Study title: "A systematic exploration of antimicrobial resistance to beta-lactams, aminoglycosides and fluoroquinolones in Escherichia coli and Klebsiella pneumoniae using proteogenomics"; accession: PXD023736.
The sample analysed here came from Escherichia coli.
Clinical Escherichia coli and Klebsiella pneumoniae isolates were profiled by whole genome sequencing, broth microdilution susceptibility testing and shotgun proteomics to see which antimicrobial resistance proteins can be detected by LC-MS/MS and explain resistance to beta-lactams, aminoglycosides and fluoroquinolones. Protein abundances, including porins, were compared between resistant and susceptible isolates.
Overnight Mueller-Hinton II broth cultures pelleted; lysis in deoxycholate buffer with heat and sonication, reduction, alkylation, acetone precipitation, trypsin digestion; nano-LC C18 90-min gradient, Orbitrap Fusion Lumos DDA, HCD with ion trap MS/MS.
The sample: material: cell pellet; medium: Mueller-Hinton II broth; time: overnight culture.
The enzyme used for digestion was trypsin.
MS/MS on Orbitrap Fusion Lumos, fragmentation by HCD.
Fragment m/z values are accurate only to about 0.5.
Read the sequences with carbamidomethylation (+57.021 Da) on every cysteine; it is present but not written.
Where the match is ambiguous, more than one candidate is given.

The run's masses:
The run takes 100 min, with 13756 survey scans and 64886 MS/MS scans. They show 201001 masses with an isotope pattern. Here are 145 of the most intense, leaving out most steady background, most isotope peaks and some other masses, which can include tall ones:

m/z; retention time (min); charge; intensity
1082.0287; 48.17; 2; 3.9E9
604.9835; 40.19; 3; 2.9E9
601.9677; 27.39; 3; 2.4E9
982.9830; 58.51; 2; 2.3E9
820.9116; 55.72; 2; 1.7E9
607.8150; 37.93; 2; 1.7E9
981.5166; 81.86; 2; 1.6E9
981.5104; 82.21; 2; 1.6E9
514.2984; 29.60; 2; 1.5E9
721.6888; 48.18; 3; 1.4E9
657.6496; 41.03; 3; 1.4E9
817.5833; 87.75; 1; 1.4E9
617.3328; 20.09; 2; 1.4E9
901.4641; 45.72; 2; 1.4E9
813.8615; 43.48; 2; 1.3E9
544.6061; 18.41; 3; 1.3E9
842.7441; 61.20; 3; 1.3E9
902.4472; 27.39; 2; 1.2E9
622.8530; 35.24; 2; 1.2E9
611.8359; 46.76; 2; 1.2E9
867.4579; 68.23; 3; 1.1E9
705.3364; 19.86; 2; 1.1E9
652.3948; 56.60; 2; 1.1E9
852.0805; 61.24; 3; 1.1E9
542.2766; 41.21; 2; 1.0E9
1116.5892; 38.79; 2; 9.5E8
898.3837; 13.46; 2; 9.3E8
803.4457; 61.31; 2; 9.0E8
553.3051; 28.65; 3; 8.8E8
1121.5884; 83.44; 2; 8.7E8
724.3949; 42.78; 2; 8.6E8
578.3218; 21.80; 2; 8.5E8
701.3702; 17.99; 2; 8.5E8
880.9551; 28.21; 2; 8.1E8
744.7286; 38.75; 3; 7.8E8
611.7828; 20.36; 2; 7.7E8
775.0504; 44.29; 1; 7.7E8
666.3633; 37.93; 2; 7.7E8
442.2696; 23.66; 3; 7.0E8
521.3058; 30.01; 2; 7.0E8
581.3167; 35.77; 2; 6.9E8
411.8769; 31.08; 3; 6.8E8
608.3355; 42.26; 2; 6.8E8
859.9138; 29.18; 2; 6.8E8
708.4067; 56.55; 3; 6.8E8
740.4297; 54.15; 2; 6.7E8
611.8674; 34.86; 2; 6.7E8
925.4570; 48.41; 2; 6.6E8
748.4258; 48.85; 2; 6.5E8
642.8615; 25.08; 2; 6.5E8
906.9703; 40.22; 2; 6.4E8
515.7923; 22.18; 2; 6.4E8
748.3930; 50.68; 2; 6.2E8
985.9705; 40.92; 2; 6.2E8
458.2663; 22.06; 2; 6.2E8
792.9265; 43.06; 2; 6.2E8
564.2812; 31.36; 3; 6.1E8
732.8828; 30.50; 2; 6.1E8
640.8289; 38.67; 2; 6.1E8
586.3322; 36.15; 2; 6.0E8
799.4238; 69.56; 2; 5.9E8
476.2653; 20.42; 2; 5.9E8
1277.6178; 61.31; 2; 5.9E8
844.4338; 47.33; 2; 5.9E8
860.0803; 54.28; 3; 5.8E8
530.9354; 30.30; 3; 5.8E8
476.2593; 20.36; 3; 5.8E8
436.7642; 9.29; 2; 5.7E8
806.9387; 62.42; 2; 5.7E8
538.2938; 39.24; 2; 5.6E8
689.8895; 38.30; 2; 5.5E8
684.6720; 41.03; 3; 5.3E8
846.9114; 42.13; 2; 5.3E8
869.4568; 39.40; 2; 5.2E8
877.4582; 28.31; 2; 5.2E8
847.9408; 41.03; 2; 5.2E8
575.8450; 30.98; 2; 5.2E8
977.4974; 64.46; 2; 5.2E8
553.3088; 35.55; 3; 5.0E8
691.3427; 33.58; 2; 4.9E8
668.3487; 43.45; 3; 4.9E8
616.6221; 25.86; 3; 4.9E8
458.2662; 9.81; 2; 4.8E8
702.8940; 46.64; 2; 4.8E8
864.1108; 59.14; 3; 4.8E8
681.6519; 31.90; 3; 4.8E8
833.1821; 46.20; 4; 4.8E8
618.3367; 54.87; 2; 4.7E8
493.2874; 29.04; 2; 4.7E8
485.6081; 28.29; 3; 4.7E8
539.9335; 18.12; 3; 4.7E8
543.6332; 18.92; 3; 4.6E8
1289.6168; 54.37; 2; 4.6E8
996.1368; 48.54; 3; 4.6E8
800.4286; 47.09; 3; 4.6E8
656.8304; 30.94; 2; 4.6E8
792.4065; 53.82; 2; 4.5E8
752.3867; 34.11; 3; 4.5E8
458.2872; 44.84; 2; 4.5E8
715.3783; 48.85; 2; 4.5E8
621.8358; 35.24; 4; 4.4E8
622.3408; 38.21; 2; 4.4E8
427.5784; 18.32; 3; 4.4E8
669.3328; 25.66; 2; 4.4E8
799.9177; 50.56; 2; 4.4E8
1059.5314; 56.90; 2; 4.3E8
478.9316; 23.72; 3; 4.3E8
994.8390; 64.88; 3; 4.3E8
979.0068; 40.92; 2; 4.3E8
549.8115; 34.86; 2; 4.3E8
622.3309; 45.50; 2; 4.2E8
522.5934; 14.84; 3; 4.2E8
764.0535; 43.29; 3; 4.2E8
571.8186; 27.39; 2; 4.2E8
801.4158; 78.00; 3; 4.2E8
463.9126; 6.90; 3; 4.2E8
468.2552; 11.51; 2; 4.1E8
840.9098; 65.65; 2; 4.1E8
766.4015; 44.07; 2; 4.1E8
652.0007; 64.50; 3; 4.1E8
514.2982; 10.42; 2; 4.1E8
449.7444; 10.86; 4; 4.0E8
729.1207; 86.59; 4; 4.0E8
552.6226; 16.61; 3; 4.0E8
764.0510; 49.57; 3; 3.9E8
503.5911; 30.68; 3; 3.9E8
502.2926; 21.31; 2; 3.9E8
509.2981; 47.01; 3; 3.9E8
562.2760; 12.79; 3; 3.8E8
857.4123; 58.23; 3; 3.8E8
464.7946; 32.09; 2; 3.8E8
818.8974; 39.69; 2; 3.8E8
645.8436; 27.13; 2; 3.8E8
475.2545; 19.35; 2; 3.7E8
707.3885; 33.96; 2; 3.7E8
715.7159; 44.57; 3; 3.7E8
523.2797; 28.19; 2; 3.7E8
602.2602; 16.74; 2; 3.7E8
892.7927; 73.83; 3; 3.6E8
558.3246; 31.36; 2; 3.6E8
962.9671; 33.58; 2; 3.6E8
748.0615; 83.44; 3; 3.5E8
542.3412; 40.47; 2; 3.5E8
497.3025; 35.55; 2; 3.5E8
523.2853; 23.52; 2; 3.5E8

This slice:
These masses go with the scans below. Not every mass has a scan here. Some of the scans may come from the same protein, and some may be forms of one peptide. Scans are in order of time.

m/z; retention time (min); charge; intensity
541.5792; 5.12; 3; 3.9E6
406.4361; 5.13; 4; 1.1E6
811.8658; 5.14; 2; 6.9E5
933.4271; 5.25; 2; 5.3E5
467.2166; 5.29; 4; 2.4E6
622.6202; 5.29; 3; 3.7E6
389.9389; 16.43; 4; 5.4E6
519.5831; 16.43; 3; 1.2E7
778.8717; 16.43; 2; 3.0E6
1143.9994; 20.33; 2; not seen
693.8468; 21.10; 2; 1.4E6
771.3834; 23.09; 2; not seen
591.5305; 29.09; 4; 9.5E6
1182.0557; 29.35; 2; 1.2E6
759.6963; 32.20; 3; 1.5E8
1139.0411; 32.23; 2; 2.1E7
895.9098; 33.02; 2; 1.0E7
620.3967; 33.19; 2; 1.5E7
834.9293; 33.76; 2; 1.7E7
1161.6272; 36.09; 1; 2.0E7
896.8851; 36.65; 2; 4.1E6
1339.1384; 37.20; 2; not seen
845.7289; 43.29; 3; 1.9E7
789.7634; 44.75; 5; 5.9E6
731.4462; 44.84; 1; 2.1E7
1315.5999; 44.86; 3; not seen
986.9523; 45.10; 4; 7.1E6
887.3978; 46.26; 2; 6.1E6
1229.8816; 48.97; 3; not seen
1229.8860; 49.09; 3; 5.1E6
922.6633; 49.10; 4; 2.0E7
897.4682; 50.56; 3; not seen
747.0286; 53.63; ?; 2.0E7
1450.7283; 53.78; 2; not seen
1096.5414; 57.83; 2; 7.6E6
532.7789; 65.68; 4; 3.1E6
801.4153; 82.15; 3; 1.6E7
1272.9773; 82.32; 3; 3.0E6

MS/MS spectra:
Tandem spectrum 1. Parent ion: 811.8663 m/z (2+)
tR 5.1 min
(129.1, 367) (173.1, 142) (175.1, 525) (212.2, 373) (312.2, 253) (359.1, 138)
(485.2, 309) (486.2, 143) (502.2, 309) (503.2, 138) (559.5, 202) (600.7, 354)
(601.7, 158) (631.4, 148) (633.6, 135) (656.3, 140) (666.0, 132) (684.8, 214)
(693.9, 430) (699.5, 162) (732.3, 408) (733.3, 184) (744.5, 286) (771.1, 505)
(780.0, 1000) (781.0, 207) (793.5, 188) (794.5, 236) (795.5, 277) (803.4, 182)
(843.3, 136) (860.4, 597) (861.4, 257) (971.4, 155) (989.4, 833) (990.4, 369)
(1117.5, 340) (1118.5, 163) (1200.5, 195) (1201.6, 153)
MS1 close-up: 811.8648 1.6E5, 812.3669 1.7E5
Candidate peptides:
  ATGEM(+15.99)KEQTEW(+3.99)HR | 0.90
Source protein: Single-stranded DNA-binding protein (ssb, P0AGE2)
Identified fragments: b2 at 173.1, y1 at 175.1, b3-H2O at 212.2, y2 at 312.2, b4 at 359.1, y3-NH3 at 485.2, y3 at 502.2, y3 isotope at 503.2, y8(2+) at 559.5, y4 at 631.4, b11(2+) at 656.3, y5 at 732.3, y5 isotope at 733.3, y6-NH3 at 843.3, y6 at 860.4, y6 isotope at 861.4, y7-H2O at 971.4, y7 at 989.4, y7 isotope at 990.4, y8 at 1117.5, y8 isotope at 1118.5

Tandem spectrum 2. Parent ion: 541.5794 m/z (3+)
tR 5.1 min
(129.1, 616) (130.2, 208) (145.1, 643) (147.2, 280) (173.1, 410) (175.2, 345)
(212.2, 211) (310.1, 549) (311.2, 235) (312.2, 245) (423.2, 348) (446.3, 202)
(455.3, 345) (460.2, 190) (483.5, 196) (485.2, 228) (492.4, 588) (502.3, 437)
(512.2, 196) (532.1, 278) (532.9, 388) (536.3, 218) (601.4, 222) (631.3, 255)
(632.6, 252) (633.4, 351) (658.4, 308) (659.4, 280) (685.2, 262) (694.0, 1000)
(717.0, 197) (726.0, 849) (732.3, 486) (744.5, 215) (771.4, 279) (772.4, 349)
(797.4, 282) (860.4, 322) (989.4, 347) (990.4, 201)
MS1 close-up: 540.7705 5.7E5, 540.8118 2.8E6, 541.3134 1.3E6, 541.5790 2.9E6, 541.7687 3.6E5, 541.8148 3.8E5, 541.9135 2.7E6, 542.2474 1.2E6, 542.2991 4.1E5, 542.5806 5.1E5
Same neutral mass as scan 1, at another charge and at about the same time. Shared peaks include that scan's b2, y1, y2, y3, y4, y5, y6 and y7.
Candidate peptides:
  ATGEM(+15.99)KEQTEW(+3.99)HR | 0.90
Source protein: Single-stranded DNA-binding protein (ssb, P0AGE2)
Identified fragments: a2 at 145.1, b2 at 173.1, y1 at 175.2, y2 at 312.2, b8(2+) at 446.3, y3-NH3 at 485.2, y3 at 502.3, y4 at 631.3, y11-H2O(2+) at 717.0, y11(2+) at 726.0, y5 at 732.3, y6 at 860.4, y7 at 989.4, y7 isotope at 990.4

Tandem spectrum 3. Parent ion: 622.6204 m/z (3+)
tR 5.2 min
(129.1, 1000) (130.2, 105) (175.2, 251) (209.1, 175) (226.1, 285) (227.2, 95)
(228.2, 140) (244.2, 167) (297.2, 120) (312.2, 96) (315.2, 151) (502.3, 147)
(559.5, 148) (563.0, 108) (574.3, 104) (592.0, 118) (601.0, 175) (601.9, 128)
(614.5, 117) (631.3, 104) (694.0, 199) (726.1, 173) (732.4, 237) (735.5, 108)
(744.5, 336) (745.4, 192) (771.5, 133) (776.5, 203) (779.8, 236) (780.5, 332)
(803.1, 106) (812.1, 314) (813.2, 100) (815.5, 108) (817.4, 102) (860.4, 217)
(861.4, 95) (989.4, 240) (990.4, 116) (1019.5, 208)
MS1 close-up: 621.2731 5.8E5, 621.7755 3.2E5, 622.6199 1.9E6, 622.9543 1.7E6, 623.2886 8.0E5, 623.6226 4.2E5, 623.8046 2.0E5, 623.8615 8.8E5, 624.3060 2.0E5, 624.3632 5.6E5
Relative to scan 1, the neutral mass is about 243.12 Da heavier. Shared peaks include scan 1's y1, y2, y3, y4, y5, y6, y7 and y8(2+).
Candidate peptides:
  DKATGEM(+15.99)KEQTEW(+3.99)HR | 0.90
Source protein: Single-stranded DNA-binding protein (ssb, P0AGE2)
Identified fragments: y1 at 175.2, b2-H2O at 226.1, b2 at 244.2, b3-H2O at 297.2, y2 at 312.2, b3 at 315.2, y3 at 502.3, y8(2+) at 559.5, a6 at 574.3, y4 at 631.3, y11(2+) at 726.1, y5 at 732.4, y12(2+) at 776.5, y13-H2O(2+) at 803.1, y13(2+) at 812.1, y6 at 860.4, y6 isotope at 861.4, y7 at 989.4, y7 isotope at 990.4

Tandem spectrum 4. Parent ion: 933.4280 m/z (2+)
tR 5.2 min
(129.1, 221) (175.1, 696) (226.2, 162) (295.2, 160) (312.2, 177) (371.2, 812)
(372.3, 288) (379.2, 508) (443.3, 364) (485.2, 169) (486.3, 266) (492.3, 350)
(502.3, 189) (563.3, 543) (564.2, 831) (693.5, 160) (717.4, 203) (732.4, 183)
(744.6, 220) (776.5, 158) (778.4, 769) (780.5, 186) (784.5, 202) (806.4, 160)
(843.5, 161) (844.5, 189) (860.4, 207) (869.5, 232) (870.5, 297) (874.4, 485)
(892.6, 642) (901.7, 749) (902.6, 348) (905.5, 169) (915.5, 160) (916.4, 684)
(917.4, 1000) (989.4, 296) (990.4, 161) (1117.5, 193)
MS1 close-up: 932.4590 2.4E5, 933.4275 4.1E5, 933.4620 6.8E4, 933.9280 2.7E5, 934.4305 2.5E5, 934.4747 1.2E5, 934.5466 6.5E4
The same neutral mass as scan 3, at another charge and at about the same time. Recurring here: that scan's y1, y2, y3, y5, y6 and y12(2+).
Candidate peptides:
  DKATGEM(+15.99)KEQTEW(+3.99)HR | 0.85
  KDATGEM(+15.99)KEQTEW(+3.99)HR | 0.05
Source protein: Single-stranded DNA-binding protein (ssb, P0AGE2)
Identified fragments for the first candidate: y1 at 175.1, b2-H2O at 226.2, y2-NH3 at 295.2, y2 at 312.2, y3-NH3 at 485.2, y7-H2O(2+) at 486.3, y3 at 502.3, y5 at 732.4, y12(2+) at 776.5, y6 at 860.4, y7 or b9-NH3 at 989.4, y8 at 1117.5

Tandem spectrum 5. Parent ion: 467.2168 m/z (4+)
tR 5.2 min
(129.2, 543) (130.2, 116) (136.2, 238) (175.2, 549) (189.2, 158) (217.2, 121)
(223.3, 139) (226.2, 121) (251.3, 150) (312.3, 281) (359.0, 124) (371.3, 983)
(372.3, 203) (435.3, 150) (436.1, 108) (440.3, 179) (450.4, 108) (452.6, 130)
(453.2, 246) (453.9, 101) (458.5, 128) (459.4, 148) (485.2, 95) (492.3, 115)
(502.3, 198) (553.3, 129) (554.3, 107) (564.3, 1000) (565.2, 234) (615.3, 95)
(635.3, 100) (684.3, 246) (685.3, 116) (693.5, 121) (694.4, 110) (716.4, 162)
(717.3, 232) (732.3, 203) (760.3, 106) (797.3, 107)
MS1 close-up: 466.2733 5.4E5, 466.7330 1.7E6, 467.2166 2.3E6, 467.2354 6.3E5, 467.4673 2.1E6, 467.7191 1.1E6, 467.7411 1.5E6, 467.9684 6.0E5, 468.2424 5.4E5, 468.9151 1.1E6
Candidate peptides:
  DKATGEM(+15.99)KEQTEW(+3.99)HR | 0.40
  something unlisted | 0.60
Source protein: Single-stranded DNA-binding protein (ssb, P0AGE2), if the peptide is right
Identified fragments: y1 at 175.2, b2-H2O at 226.2, y2 at 312.3, y3-NH3 at 485.2, y3 at 502.3, y5 at 732.3

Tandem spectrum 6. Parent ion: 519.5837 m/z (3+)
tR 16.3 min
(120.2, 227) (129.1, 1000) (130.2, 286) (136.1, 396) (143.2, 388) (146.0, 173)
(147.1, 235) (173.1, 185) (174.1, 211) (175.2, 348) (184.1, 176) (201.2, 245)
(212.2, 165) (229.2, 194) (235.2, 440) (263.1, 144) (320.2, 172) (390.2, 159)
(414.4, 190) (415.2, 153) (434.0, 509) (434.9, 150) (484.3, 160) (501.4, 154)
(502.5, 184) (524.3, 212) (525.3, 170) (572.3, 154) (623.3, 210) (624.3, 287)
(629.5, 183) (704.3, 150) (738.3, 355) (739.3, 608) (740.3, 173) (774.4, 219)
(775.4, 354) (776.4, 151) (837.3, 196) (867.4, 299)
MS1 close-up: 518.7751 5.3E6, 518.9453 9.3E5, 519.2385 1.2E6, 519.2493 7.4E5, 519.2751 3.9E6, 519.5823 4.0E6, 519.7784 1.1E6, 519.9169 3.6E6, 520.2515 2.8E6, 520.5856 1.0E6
Candidate peptides:
  NNAGGHANHSLFW(+3.99)K | 0.40
  something unlisted | 0.60
Source protein: Superoxide dismutase [Mn] (sodA, P66828), if the peptide is right
Identified fragments: immonium F at 120.2, y1-H2O at 129.1, y1 at 147.1, a2 at 201.2, b2-NH3 at 212.2, b2 at 229.2, y2-NH3 at 320.2, b5 at 414.4, y3 at 484.3, y9(2+) at 572.3, y11(2+) at 629.5

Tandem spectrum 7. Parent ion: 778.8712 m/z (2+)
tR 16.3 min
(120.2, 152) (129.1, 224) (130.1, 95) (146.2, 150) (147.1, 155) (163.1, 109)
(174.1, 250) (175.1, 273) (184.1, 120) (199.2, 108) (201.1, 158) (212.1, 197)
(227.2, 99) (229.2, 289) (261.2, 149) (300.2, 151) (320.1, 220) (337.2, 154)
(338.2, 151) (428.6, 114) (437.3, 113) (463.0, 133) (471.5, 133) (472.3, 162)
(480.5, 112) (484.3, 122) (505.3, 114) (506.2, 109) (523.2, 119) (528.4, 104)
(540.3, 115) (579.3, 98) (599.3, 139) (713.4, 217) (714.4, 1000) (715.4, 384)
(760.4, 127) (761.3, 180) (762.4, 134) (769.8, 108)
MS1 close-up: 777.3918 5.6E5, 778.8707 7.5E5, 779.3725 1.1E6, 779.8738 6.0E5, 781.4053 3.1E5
Candidate peptides:
  NNAGGHANHSLFW(+3.99)K | 0.90
Source protein: Superoxide dismutase [Mn] (sodA, P66828)
Identified fragments: immonium F at 120.2, y1-H2O at 129.1, y1 at 147.1, a2 at 201.1, b2-NH3 at 212.1, b2 at 229.2, b3 at 300.2, y2 at 337.2, y3 at 484.3, a6 at 523.2, y4-H2O at 579.3, prec-H2O(2+) at 769.8

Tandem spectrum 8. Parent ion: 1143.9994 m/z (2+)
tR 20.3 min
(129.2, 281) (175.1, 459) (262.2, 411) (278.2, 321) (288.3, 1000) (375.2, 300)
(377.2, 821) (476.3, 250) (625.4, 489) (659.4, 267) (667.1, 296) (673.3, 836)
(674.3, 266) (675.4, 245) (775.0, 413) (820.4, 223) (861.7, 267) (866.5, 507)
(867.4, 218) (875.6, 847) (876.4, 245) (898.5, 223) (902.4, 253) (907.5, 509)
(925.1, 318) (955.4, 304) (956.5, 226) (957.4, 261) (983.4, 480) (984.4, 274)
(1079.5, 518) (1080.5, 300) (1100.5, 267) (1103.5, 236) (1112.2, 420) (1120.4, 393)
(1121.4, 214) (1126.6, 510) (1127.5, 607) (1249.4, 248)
Candidate peptides:
  TREGNDFYHEM(+15.99)TDSNVIDK | 0.99
Source protein: ATP synthase subunit beta (atpD, P0ABB6)
Identified fragments: y1-H2O at 129.2, y2 at 262.2, y3 at 375.2, b10(2+) at 625.4, b6 at 673.3, b6 isotope at 674.3, b7 at 820.4, b15-H2O(2+) at 898.5, b15(2+) at 907.5, a8 at 955.4, b8 at 983.4, b8 isotope at 984.4, b9-NH3 at 1103.5, b9 at 1120.4, b9 isotope at 1121.4, b10 at 1249.4

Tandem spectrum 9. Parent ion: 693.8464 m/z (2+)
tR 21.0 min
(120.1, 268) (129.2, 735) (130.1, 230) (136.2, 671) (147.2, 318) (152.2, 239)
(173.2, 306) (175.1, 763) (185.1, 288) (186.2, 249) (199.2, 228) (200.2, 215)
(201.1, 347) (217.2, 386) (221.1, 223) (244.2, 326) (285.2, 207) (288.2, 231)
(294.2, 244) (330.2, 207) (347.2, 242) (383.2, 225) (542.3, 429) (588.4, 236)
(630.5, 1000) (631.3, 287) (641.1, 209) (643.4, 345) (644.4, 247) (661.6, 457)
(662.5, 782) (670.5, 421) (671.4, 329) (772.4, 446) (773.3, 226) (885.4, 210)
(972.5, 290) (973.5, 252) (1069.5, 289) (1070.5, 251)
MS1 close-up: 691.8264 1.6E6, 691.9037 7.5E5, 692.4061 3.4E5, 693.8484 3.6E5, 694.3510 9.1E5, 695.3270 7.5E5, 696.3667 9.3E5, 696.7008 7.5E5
Candidate peptides:
  TDTPSLETPQAAR | 0.99
Source protein: H(+)/Cl(-) exchange transporter ClcA (clcA, P58244)
Identified fragments: y1 at 175.1, b2 at 217.2, y5 at 542.3, y6 at 643.4, y7 at 772.4, y7 isotope at 773.3, y8 at 885.4, y9 at 972.5, y10 at 1069.5, b10 at 1070.5

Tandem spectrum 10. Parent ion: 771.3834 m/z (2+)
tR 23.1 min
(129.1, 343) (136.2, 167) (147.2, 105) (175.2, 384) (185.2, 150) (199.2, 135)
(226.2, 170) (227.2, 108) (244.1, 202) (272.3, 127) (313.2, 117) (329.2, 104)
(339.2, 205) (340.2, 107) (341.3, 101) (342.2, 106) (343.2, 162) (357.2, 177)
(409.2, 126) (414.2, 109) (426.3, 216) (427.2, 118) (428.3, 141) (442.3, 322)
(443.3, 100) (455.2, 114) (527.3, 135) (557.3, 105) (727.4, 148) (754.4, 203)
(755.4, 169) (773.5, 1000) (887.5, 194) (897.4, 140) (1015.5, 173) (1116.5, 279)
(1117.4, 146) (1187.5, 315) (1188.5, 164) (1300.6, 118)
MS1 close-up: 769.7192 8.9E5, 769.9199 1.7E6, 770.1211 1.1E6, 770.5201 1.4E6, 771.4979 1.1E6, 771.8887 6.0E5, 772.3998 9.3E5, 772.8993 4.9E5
Candidate peptides:
  SDNDTIVAQATPPGR | 0.40
  REAAAAAGEKEDAPR | 0.10
  something unlisted | 0.50
Source protein: tRNA modification GTPase MnmE (mnmE, Q8XB41), if the peptide is right
Identified fragments for the first candidate: y1 at 175.2, b2-H2O at 185.2, y3 at 329.2, y4-NH3 at 409.2, b4-H2O at 414.2, y4 at 426.3, y5 at 527.3, b7-H2O at 727.4, b10 at 1015.5, b11 at 1116.5, b11 isotope at 1117.4

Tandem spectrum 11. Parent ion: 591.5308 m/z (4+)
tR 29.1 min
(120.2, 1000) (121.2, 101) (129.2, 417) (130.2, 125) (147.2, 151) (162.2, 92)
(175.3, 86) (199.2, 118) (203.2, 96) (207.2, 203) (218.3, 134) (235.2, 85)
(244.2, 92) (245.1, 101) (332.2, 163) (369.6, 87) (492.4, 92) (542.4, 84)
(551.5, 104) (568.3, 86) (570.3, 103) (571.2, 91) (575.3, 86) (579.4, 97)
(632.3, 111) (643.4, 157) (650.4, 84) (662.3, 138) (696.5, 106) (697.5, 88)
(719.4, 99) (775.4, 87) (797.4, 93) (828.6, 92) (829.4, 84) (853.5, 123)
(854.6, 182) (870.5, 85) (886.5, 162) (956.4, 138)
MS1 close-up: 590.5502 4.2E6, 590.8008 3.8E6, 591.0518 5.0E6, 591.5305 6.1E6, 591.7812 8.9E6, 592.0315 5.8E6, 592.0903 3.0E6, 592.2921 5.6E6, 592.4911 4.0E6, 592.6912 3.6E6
Candidate peptides:
  FSDEIGGHLM(+15.99)SGHIM(+15.99)TTAEVAK | 0.90
Source protein: Riboflavin synthase (ribC, P0AFU8)
Identified fragments: immonium F at 120.2, y1-H2O at 129.2, y1 at 147.2, a2 at 207.2, y2 at 218.3, b2 at 235.2, b3-H2O at 332.2, y7 at 719.4, y17(2+) at 886.5, b9 at 956.4

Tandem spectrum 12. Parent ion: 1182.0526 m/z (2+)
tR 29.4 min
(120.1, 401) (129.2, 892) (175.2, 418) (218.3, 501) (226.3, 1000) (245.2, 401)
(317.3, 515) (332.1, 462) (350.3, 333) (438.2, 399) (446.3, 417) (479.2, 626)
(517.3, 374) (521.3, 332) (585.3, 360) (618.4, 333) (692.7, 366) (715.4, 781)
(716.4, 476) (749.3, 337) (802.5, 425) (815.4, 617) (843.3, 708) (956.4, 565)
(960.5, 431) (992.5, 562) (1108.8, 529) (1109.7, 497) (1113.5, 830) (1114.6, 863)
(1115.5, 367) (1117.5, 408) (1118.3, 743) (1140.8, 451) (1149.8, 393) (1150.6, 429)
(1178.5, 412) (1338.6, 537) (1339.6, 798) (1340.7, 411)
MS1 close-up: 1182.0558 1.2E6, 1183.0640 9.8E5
Candidate peptides:
  FSDEIGGHLM(+15.99)SGHIM(+15.99)TTAEVAK | 0.99
Source protein: Riboflavin synthase (ribC, P0AFU8)
Identified fragments: y2 at 218.3, y3 at 317.3, b3-H2O at 332.1, b3 at 350.3, y4 at 446.3, b4 at 479.2, y5 at 517.3, y6 at 618.4, b14(2+) at 749.3, a8 at 815.4, b8 at 843.3, b9 at 956.4

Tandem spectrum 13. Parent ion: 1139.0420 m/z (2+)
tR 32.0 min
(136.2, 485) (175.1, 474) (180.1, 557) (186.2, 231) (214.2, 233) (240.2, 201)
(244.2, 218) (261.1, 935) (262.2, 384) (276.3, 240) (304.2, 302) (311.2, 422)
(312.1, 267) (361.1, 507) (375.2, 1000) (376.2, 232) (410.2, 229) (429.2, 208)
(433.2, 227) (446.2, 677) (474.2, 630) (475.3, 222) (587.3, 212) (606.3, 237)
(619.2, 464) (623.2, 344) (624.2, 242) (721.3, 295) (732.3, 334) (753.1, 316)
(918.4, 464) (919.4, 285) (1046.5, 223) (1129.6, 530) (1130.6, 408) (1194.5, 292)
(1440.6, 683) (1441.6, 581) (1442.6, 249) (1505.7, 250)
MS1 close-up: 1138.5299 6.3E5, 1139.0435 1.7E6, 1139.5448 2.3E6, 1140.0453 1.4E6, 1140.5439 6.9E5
Candidate peptides:
  IM(+15.99)NVLGEPVDM(+15.99)KGEIGEEER | 0.99
Source protein: ATP synthase subunit beta (atpD, P0ABB6)
Identified fragments: y1 at 175.1, b2 at 261.1, y2 at 304.2, b3 at 375.2, b3 isotope at 376.2, y3 at 433.2, a4 at 446.2, b4 at 474.2, b4 isotope at 475.3, b5 at 587.3, y5 at 619.2, y6 at 732.3, y13(2+) at 753.1, y8 at 918.4, y8 isotope at 919.4, y9 at 1046.5, prec-H2O(2+) at 1129.6

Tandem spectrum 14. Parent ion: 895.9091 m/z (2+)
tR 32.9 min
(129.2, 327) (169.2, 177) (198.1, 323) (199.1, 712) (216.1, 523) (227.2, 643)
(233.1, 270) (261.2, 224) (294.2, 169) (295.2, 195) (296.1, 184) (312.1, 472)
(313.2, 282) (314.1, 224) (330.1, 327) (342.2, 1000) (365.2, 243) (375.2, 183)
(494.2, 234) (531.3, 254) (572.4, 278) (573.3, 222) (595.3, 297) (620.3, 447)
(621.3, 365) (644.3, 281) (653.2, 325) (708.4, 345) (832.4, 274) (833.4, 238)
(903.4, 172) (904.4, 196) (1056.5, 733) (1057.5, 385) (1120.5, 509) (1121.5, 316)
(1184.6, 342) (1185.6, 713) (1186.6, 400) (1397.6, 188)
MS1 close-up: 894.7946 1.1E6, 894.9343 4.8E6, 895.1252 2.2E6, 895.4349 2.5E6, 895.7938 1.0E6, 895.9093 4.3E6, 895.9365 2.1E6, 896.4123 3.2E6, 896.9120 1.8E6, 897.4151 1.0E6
Candidate peptides:
  QSNPEDPESVLTEM(+15.99)AK | 0.90
Source protein: Oxidoreductase UcpA (ucpA, Q8XBJ4)
Identified fragments: y1-H2O at 129.2, b2-H2O at 198.1, b2-NH3 at 199.1, b2 at 216.1, b3-H2O at 312.1, b3 at 330.1, y3 at 365.2, y4 at 494.2, y5 at 595.3, b6-H2O at 653.2, y6 at 708.4, y10 at 1120.5, y10 isotope at 1121.5

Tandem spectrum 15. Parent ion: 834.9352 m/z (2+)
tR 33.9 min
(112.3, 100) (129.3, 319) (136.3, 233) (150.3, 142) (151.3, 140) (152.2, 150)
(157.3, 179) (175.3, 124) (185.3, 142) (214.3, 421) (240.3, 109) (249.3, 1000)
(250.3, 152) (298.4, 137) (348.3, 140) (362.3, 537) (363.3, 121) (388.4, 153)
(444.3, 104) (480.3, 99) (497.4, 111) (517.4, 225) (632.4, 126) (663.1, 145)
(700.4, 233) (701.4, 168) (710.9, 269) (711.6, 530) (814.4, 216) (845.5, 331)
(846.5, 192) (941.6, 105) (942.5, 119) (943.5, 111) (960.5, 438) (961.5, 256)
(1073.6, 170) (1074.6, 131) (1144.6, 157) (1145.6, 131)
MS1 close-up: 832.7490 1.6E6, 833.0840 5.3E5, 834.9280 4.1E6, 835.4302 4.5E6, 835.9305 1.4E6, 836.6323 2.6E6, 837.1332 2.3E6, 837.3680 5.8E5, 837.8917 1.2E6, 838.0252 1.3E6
Candidate peptides:
  M(+15.99)TPPGLDKLPEAVER | 0.80
  TM(+15.99)LYAINGGVDEKLK picked at isotope +1 | 0.10
Source protein: UDP-N-acetylmuramoylalanine--D-glutamate ligase (murD, P14900), if the peptide is right
Identified fragments for the first candidate: y1 at 175.3, b2 at 249.3, y6 at 700.4, y13(2+) at 710.9, y8 at 941.6

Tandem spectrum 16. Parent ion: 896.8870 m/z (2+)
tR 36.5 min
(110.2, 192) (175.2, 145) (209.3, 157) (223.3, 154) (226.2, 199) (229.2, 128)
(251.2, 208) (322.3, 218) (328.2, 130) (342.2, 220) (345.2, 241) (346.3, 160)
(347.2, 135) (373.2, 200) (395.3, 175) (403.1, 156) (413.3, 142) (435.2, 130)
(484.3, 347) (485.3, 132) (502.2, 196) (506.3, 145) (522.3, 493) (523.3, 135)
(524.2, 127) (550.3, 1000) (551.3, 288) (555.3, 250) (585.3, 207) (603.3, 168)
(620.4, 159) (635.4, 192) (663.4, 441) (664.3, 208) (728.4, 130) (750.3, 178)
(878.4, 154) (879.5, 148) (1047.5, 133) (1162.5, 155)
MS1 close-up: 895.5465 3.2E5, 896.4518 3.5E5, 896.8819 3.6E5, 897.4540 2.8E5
Candidate peptides:
  QSM(+15.99)GFDTNM(+15.99)EGGFLAR | 0.60
  something unlisted | 0.40
Source protein: tRNA modification GTPase MnmE (mnmE, Q8XB41), if the peptide is right
Identified fragments: y1 at 175.2, y2-NH3 at 229.2, y3-NH3 at 342.2, b3-H2O at 345.2, b4-NH3 at 403.1, y4 at 506.3, b5-NH3 at 550.3, b5-NH3 isotope at 551.3, y6-NH3 at 603.3, y6 at 620.4, y8-H2O at 878.4

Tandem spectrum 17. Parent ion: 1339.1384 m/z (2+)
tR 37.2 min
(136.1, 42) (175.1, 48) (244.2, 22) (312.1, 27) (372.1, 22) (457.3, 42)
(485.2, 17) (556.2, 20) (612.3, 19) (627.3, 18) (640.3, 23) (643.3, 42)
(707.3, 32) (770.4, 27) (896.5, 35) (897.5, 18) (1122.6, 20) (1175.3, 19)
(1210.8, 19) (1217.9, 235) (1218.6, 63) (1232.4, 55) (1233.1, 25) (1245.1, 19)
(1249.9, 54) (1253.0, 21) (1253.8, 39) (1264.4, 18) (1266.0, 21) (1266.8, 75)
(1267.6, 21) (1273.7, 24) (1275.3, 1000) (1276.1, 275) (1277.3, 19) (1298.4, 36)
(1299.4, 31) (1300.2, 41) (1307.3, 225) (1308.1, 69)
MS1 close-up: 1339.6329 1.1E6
Candidate peptides:
  DGAQLAALRPEVAEQTETM(+15.99)EQAM(+15.99)R | 0.90
Source protein: UDP-N-acetylmuramoylalanine--D-glutamate ligase (murD, P14900)
Identified fragments: y1 at 175.1, b3 at 244.2, b4 at 372.1, a5 at 457.3, b5 at 485.2, b6 at 556.2, b7 at 627.3, b9 at 896.5, b9 isotope at 897.5, b11 at 1122.6, y21(2+) at 1217.9

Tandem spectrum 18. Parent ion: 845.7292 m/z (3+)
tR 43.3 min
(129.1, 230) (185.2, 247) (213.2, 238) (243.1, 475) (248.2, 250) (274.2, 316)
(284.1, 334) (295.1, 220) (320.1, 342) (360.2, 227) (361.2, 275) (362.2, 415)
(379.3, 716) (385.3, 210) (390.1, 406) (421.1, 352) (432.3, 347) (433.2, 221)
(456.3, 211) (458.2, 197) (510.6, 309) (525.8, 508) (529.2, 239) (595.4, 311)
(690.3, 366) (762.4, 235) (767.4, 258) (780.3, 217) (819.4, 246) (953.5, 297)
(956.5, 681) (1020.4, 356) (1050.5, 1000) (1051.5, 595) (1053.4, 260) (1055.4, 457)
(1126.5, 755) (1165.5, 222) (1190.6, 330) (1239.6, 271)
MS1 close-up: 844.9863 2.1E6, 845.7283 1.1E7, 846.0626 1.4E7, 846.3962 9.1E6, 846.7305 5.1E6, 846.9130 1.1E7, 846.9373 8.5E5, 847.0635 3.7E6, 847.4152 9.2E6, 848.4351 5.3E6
Candidate peptides:
  IVMM(+31.99)SSVTGDM(+15.99)VADPGETAYALTK | 0.20
  IVM(+31.99)MSSVTGDM(+15.99)VADPGETAYALTK | 0.15
  something unlisted | 0.65
Source protein: Oxidoreductase UcpA (ucpA, Q8XBJ4), if the peptide is right
Identified fragments for the first candidate: y1-H2O at 129.1, a2 at 185.2, b2 at 213.2, y2 at 248.2, y3 at 361.2, y4 at 432.3, y10(2+) at 525.8, y5 at 595.4, b7-H2O at 762.4, y7 at 767.4, b7 at 780.3, y9 at 953.5, y10 at 1050.5, y10 isotope at 1051.5, b10 at 1053.4, y11 at 1165.5

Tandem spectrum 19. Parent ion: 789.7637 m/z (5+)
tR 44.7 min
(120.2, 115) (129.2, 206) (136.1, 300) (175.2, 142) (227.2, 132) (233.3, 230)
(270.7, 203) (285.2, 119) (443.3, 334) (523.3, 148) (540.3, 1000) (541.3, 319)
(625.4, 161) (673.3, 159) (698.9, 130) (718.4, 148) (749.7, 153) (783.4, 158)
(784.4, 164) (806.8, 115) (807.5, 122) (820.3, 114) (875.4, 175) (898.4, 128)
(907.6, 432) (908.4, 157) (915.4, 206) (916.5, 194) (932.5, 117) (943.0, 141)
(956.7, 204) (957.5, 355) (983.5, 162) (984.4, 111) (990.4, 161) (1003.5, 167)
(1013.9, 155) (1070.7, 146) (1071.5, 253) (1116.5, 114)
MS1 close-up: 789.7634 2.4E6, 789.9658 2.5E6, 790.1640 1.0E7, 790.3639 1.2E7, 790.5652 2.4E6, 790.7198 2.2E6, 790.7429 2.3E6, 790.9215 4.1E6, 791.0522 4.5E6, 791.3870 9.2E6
Relative to scan 8, the neutral mass is about 1657.80 Da heavier. Recurring here: scan 8's b6, b7, b8, b10(2+) and b15(2+).
Candidate peptides:
  TREGNDFYHEM(+15.99)TDSNVIDKVSLVYGQM(+15.99)NEPPGNR | 0.90
Source protein: ATP synthase subunit beta (atpD, P0ABB6)
Identified fragments: immonium F at 120.2, immonium Y at 136.1, y1 at 175.2, y5(2+) or b5-H2O(2+) at 270.7, y4 at 443.3, y5-NH3 at 523.3, y5 at 540.3, y5 isotope at 541.3, b10(2+) at 625.4, b6 at 673.3, b11(2+) at 698.9, y20(3+) or b12(2+) at 749.7, y7 at 783.4, b13(2+) at 806.8, b7 at 820.3, b15(2+) at 907.6, b8 at 983.5, b8 isotope at 984.4, b17(2+) at 1013.9

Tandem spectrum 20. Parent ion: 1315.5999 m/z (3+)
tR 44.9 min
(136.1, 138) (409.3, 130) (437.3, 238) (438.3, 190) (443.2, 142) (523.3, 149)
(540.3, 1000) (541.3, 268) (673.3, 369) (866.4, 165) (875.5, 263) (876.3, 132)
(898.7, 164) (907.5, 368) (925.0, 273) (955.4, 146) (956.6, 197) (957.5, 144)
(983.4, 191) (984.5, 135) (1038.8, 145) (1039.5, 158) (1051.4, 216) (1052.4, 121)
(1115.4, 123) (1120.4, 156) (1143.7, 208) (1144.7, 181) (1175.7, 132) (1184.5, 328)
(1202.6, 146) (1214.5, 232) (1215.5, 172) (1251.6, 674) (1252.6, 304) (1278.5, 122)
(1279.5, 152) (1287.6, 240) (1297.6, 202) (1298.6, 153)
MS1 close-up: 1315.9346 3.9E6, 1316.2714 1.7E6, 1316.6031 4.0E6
Same neutral mass as scan 19, in a different charge state and at about the same time. Recurring here: scan 19's b6, b8, b15(2+), y4 and y5.
Candidate peptides:
  TREGNDFYHEM(+15.99)TDSNVIDKVSLVYGQM(+15.99)NEPPGNR | 0.90
Source protein: ATP synthase subunit beta (atpD, P0ABB6)
Identified fragments: immonium Y at 136.1, y4 at 443.2, y5-NH3 at 523.3, y5 at 540.3, y5 isotope at 541.3, b6 at 673.3, b15(2+) at 907.5, a8 at 955.4, b8 at 983.4, b8 isotope at 984.5, y10 at 1115.4, b9 at 1120.4, b20-H2O(2+) at 1175.7, b20(2+) at 1184.5, y11 at 1278.5

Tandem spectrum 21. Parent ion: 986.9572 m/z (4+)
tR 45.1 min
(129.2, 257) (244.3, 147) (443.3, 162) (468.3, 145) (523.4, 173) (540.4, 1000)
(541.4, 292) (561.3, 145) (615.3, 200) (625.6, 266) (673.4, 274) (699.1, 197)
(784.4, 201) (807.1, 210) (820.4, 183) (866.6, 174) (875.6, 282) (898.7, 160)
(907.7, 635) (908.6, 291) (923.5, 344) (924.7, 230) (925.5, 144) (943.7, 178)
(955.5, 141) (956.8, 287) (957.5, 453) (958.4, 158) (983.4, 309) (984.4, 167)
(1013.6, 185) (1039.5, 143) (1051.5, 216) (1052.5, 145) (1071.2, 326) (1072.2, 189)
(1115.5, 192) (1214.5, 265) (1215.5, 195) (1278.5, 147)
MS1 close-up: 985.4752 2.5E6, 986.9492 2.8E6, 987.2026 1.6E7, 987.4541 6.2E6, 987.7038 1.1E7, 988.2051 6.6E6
Same neutral mass as scan 19, at another charge and at about the same time. Shared peaks include scan 19's b8, b10(2+), b11(2+), b13(2+), b15(2+), b17(2+), y4 and y5.
Candidate peptides:
  TREGNDFYHEM(+15.99)TDSNVIDKVSLVYGQM(+15.99)NEPPGNR | 0.90
Source protein: ATP synthase subunit beta (atpD, P0ABB6)
Identified fragments: y4 at 443.3, y5-NH3 at 523.4, y5 at 540.4, y5 isotope at 541.4, b10(2+) at 625.6, b6 at 673.4, b11(2+) at 699.1, b13(2+) at 807.1, b7 at 820.4, b15(2+) at 907.7, a8 at 955.5, b8 at 983.4, b8 isotope at 984.4, b17(2+) at 1013.6, b18(2+) at 1071.2, y10 at 1115.5, y11 at 1278.5

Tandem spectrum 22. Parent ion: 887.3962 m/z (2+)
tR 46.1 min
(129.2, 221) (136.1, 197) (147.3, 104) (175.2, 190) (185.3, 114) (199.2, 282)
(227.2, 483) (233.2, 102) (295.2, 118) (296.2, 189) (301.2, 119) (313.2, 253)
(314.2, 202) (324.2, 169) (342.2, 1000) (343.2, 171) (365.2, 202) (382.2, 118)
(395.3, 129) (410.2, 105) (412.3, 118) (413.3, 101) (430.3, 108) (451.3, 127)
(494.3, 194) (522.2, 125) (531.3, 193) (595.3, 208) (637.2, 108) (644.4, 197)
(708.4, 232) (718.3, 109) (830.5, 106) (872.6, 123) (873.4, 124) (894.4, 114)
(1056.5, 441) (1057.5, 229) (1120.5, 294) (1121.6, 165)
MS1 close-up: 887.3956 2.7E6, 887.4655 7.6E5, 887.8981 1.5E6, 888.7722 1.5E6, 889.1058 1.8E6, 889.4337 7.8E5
Compared with scan 14, the neutral mass is about 17.03 Da lighter. The peaks in common include scan 14's y3, y4, y5, y6 and y10. Shifted by that mass: that scan's b2 to 199.2, b3 to 313.2.
Candidate peptides:
  (-17.03)-QSNPEDPESVLTEM(+15.99)AK | 0.99
Source protein: Oxidoreductase UcpA (ucpA, Q8XBJ4)
Identified fragments: y1-H2O at 129.2, y1 at 147.3, b2 at 199.2, b3-H2O at 295.2, b3-NH3 at 296.2, b3 at 313.2, y3 at 365.2, a4 at 382.2, b4 at 410.2, y4 at 494.3, b5-NH3 at 522.2, y5 at 595.3, b6-NH3 at 637.2, y6 at 708.4, y8 at 894.4, y10 at 1120.5, y10 isotope at 1121.6

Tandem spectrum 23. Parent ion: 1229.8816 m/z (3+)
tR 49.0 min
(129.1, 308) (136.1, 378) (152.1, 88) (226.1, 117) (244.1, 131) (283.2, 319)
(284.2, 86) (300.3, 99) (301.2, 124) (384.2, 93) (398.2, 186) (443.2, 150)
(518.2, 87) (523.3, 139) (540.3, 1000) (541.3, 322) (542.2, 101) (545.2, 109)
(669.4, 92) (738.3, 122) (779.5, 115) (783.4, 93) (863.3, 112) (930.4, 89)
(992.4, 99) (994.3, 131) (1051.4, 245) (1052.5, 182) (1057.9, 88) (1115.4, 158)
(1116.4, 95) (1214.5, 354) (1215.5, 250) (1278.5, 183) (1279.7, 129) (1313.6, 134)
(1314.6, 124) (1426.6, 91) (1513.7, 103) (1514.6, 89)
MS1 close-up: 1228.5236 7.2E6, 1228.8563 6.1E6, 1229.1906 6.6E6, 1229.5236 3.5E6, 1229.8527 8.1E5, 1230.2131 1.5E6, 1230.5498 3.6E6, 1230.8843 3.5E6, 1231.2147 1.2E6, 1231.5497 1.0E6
Relative to scan 20, this peptide measures about 257.15 Da lighter. Recurring here: scan 20's y4, y5, y10 and y11. Moved by the same mass: scan 20's b9 to 863.3 (b7 here).
Candidate peptides:
  EGNDFYHEM(+15.99)TDSNVIDKVSLVYGQM(+15.99)NEPPGNR | 0.90
Source protein: ATP synthase subunit beta (atpD, P0ABB6)
Identified fragments: immonium Y at 136.1, b3-H2O at 283.2, b3 at 301.2, b4-H2O at 398.2, y4 at 443.2, y5-NH3 at 523.3, y5 at 540.3, y5 isotope at 541.3, b5-H2O at 545.2, y6 at 669.4, y7 at 783.4, b7 at 863.3, y8 at 930.4, b8 at 992.4, y10 at 1115.4, y10 isotope at 1116.4, y11 at 1278.5, y11 isotope at 1279.7

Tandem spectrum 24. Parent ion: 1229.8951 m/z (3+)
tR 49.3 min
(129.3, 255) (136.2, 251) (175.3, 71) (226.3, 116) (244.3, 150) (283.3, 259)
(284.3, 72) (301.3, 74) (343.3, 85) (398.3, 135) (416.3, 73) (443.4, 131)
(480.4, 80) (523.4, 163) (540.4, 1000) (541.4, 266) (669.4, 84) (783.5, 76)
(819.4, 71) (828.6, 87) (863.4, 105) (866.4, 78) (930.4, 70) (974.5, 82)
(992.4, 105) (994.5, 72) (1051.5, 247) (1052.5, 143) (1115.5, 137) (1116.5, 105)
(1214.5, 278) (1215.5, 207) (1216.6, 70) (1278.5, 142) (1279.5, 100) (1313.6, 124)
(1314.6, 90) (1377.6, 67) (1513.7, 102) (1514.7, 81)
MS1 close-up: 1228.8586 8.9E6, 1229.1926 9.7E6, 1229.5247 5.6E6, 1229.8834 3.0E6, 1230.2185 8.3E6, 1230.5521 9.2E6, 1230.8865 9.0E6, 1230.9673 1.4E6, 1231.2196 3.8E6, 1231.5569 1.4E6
Same precursor as scan 23 and at about the same time. Shared peaks include that scan's b8, y4, y5, y6, y7, y8, y10 and y11.
Candidate peptides:
  EGNDFYHEM(+15.99)TDSNVIDKVSLVYGQM(+15.99)NEPPGNR | 0.90
Source protein: ATP synthase subunit beta (atpD, P0ABB6)
Identified fragments: immonium Y at 136.2, y1 at 175.3, b3 at 301.3, b4 at 416.3, y4 at 443.4, y5-NH3 at 523.4, y5 at 540.4, y5 isotope at 541.4, y6 at 669.4, y7 at 783.5, b14-H2O(2+) at 819.4, b14(2+) at 828.6, b7 at 863.4, y8 at 930.4, b8 at 992.4, y10 at 1115.5, y10 isotope at 1116.5, y11 at 1278.5, y11 isotope at 1279.5, y12 at 1377.6

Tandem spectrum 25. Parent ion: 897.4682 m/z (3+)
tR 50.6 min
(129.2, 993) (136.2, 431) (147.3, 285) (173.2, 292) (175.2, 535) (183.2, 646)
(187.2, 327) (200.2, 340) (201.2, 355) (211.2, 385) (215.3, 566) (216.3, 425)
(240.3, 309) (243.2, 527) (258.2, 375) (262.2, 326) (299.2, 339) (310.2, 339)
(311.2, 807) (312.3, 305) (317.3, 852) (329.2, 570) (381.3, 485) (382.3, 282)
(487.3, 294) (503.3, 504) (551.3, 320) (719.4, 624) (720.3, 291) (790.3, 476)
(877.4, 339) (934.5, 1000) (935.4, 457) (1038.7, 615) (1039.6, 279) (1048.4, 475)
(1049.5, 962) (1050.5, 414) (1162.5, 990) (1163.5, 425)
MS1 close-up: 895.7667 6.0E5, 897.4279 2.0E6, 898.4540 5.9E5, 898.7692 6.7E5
Candidate peptides:
  EAQAPIVAITGSN(+0.98)GKSTVTTLVGEM(+15.99)AK | 0.40
  something unlisted | 0.60
Source protein: UDP-N-acetylmuramoylalanine--D-glutamate ligase (murD, P14900), if the peptide is right
Identified fragments: y1 at 147.3, a2 at 173.2, y2-H2O at 200.2, b2 at 201.2, b3 at 329.2, y5 at 551.3, y14(2+) at 719.4

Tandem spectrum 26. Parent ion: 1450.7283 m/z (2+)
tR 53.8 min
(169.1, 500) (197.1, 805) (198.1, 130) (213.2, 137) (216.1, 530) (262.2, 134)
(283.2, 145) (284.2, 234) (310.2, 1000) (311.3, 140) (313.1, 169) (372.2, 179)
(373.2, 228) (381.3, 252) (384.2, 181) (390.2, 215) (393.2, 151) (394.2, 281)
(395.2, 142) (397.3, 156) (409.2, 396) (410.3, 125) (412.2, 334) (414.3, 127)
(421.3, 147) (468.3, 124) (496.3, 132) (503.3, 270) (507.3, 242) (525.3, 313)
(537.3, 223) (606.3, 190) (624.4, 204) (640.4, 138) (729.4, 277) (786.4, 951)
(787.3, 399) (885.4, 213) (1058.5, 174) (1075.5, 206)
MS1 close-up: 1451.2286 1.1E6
Candidate peptides:
  SQPVLVQPGQTGAM(+15.99)NSTLW(+3.99)VGPEIQDK | 0.40
  something unlisted | 0.60
Source protein: Membrane protein insertase YidC (yidC, P25714), if the peptide is right
Identified fragments: b2 at 216.1, y2 at 262.2, b3 at 313.1, y3-H2O at 372.2, y3-NH3 at 373.2, a4 at 384.2, y3 at 390.2, b4-H2O at 394.2, b4 at 412.2, y4 at 503.3, b5-H2O at 507.3, b5 at 525.3, b6-H2O at 606.3, b6 at 624.4, y6 at 729.4, y7 at 786.4, y7 isotope at 787.3, y8 at 885.4, y9-NH3 at 1058.5, y9 at 1075.5

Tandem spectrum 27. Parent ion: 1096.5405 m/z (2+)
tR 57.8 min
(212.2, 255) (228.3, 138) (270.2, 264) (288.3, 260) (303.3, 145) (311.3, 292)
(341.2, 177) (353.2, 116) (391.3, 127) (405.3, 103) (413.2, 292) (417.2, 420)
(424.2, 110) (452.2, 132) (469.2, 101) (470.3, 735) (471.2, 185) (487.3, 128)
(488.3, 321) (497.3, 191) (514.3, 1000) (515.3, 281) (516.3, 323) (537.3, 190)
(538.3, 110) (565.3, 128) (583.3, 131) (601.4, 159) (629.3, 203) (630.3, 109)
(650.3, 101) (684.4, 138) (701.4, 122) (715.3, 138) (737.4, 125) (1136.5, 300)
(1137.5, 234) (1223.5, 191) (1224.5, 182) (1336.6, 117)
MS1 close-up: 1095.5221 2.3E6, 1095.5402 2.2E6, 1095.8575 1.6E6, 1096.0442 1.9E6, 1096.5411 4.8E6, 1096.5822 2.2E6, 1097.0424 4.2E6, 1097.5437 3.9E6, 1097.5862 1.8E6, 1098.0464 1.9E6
Candidate peptides:
  VQPGDM(+15.99)VLLSPACASLDQFK | 0.90
Source protein: UDP-N-acetylmuramoylalanine--D-glutamate ligase (murD, P14900)
Identified fragments: b2 at 228.3, y3-NH3 at 405.3, a5 at 469.2, b5 at 497.3, y4 at 537.3, y5 at 650.3, a7 at 715.3, y6 at 737.4, y10 at 1136.5, y10 isotope at 1137.5, y11 at 1223.5, y12 at 1336.6

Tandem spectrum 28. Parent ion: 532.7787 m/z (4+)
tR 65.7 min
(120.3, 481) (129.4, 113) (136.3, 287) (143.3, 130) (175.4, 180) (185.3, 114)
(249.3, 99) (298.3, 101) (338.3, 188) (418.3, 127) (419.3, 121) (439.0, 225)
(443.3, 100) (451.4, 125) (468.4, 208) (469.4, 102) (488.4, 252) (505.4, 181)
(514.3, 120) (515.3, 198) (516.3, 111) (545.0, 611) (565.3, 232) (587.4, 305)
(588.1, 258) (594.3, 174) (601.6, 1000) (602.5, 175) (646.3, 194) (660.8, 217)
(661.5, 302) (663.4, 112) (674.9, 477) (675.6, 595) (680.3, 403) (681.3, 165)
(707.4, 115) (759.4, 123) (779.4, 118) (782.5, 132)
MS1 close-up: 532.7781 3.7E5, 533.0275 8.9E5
Candidate peptides:
  FRDEGRDVLLFVDNIYR picked at isotope +1 | 0.90
Source protein: ATP synthase subunit beta (atpD, P0ABB6)
Identified fragments: immonium F at 120.3, immonium Y at 136.3, y1 at 175.4, y2 at 338.3, b7(2+) at 439.0, y3 at 451.4, b8(2+) at 488.4, b9(2+) at 545.0, y4 at 565.3, b5-H2O at 587.4, b10(2+) at 601.6, y5-NH3 at 663.4, b11(2+) at 674.9, y5 at 680.3, y5 isotope at 681.3, y6 at 779.4

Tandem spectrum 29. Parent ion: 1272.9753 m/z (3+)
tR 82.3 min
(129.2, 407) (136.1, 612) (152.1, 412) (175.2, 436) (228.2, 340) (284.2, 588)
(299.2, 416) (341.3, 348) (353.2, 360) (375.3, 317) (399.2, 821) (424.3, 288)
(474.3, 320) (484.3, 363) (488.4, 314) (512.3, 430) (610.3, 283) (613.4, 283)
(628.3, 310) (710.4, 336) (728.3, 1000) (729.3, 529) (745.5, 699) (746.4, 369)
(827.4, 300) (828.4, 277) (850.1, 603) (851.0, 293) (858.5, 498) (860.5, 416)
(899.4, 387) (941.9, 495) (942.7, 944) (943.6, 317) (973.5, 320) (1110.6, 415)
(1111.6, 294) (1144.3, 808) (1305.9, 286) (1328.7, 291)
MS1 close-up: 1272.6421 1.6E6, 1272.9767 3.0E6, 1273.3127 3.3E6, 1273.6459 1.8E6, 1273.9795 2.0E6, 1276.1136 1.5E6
Candidate peptides:
  TGSITSVQ(+0.98)AVYVPADDLTDPSPATTFAHLDATVVLSR | 0.30
  TGSITSVQAVYVPADDLTDPSPATTFAHLDATVVLSR picked at isotope +1 | 0.10
  something unlisted | 0.60
Source protein: ATP synthase subunit beta (atpD, P0ABB6), if the peptide is right
Identified fragments for the first candidate: immonium Y at 136.1, y1 at 175.2, y3 at 375.3, y4 at 474.3, b7-H2O or y18(3+) at 628.3, y7 at 745.5, y7 isotope at 746.4, y16(2+) at 850.1, y8 at 860.5, y18(2+) at 941.9, y9 at 973.5, y10 at 1110.6, y10 isotope at 1111.6, b23(2+) at 1144.3, y25(2+) at 1305.9, y12 at 1328.7

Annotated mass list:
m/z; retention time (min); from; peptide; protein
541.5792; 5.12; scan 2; ATGEM(+15.99)KEQTEW(+3.99)HR; ssb
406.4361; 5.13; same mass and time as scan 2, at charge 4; ATGEM(+15.99)KEQTEW(+3.99)HR; ssb
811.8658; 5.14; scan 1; ATGEM(+15.99)KEQTEW(+3.99)HR; ssb
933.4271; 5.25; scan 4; DKATGEM(+15.99)KEQTEW(+3.99)HR; ssb
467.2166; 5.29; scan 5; DKATGEM(+15.99)KEQTEW(+3.99)HR (only a guess); ssb, if the peptide is right
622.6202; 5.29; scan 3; DKATGEM(+15.99)KEQTEW(+3.99)HR; ssb
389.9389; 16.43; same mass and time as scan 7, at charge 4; NNAGGHANHSLFW(+3.99)K; sodA
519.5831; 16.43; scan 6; NNAGGHANHSLFW(+3.99)K (only a guess); sodA, if the peptide is right
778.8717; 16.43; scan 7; NNAGGHANHSLFW(+3.99)K; sodA
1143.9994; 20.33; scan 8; TREGNDFYHEM(+15.99)TDSNVIDK; atpD
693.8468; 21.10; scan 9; TDTPSLETPQAAR; clcA
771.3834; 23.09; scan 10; SDNDTIVAQATPPGR (only a guess); mnmE, if the peptide is right
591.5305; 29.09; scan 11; FSDEIGGHLM(+15.99)SGHIM(+15.99)TTAEVAK; ribC
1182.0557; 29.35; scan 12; FSDEIGGHLM(+15.99)SGHIM(+15.99)TTAEVAK; ribC
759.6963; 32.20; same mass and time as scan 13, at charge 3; IM(+15.99)NVLGEPVDM(+15.99)KGEIGEEER; atpD
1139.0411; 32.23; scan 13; IM(+15.99)NVLGEPVDM(+15.99)KGEIGEEER; atpD
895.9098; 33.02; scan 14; QSNPEDPESVLTEM(+15.99)AK; ucpA
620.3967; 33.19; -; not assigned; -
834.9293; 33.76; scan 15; M(+15.99)TPPGLDKLPEAVER (uncertain); murD, if the peptide is right
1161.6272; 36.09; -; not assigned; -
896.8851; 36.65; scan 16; QSM(+15.99)GFDTNM(+15.99)EGGFLAR (uncertain); mnmE, if the peptide is right
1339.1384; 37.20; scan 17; DGAQLAALRPEVAEQTETM(+15.99)EQAM(+15.99)R; murD
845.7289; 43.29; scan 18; IVMM(+31.99)SSVTGDM(+15.99)VADPGETAYALTK (only a guess); ucpA, if the peptide is right
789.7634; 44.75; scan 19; TREGNDFYHEM(+15.99)TDSNVIDKVSLVYGQM(+15.99)NEPPGNR; atpD
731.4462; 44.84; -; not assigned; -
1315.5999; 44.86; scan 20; TREGNDFYHEM(+15.99)TDSNVIDKVSLVYGQM(+15.99)NEPPGNR; atpD
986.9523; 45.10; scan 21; TREGNDFYHEM(+15.99)TDSNVIDKVSLVYGQM(+15.99)NEPPGNR; atpD
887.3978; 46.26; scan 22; (-17.03)-QSNPEDPESVLTEM(+15.99)AK; ucpA
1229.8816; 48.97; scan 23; EGNDFYHEM(+15.99)TDSNVIDKVSLVYGQM(+15.99)NEPPGNR; atpD
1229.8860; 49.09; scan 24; EGNDFYHEM(+15.99)TDSNVIDKVSLVYGQM(+15.99)NEPPGNR; atpD
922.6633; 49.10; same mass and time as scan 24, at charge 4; EGNDFYHEM(+15.99)TDSNVIDKVSLVYGQM(+15.99)NEPPGNR; atpD
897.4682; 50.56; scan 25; EAQAPIVAITGSN(+0.98)GKSTVTTLVGEM(+15.99)AK (only a guess); murD, if the peptide is right
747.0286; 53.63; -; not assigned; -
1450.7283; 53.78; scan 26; SQPVLVQPGQTGAM(+15.99)NSTLW(+3.99)VGPEIQDK (only a guess); yidC, if the peptide is right
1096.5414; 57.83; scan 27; VQPGDM(+15.99)VLLSPACASLDQFK; murD
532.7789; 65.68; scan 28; FRDEGRDVLLFVDNIYR picked at isotope +1; atpD
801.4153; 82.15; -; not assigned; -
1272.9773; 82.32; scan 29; TGSITSVQ(+0.98)AVYVPADDLTDPSPATTFAHLDATVVLSR (only a guess); atpD, if the peptide is right

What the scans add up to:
- Scans 1, 2, 3 and 4: 2 peptides of Single-stranded DNA-binding protein (ssb, P0AGE2). These scans cover residues 43-57 of its 178 residues. Scan 5 may belong here too.
- Scans 8, 13, 19, 20, 21, 23, 24 and 28: 5 peptides of ATP synthase subunit beta (atpD, P0ABB6). These scans cover residues 88-107, 184-217 and 231-247 of its 460 residues. Scan 29 may belong here too.
- Scans 17 and 27: 2 peptides of UDP-N-acetylmuramoylalanine--D-glutamate ligase (murD, P14900). These scans cover residues 373-396 and 402-421 of its 438 residues. Scans 15 and 25 may belong here too.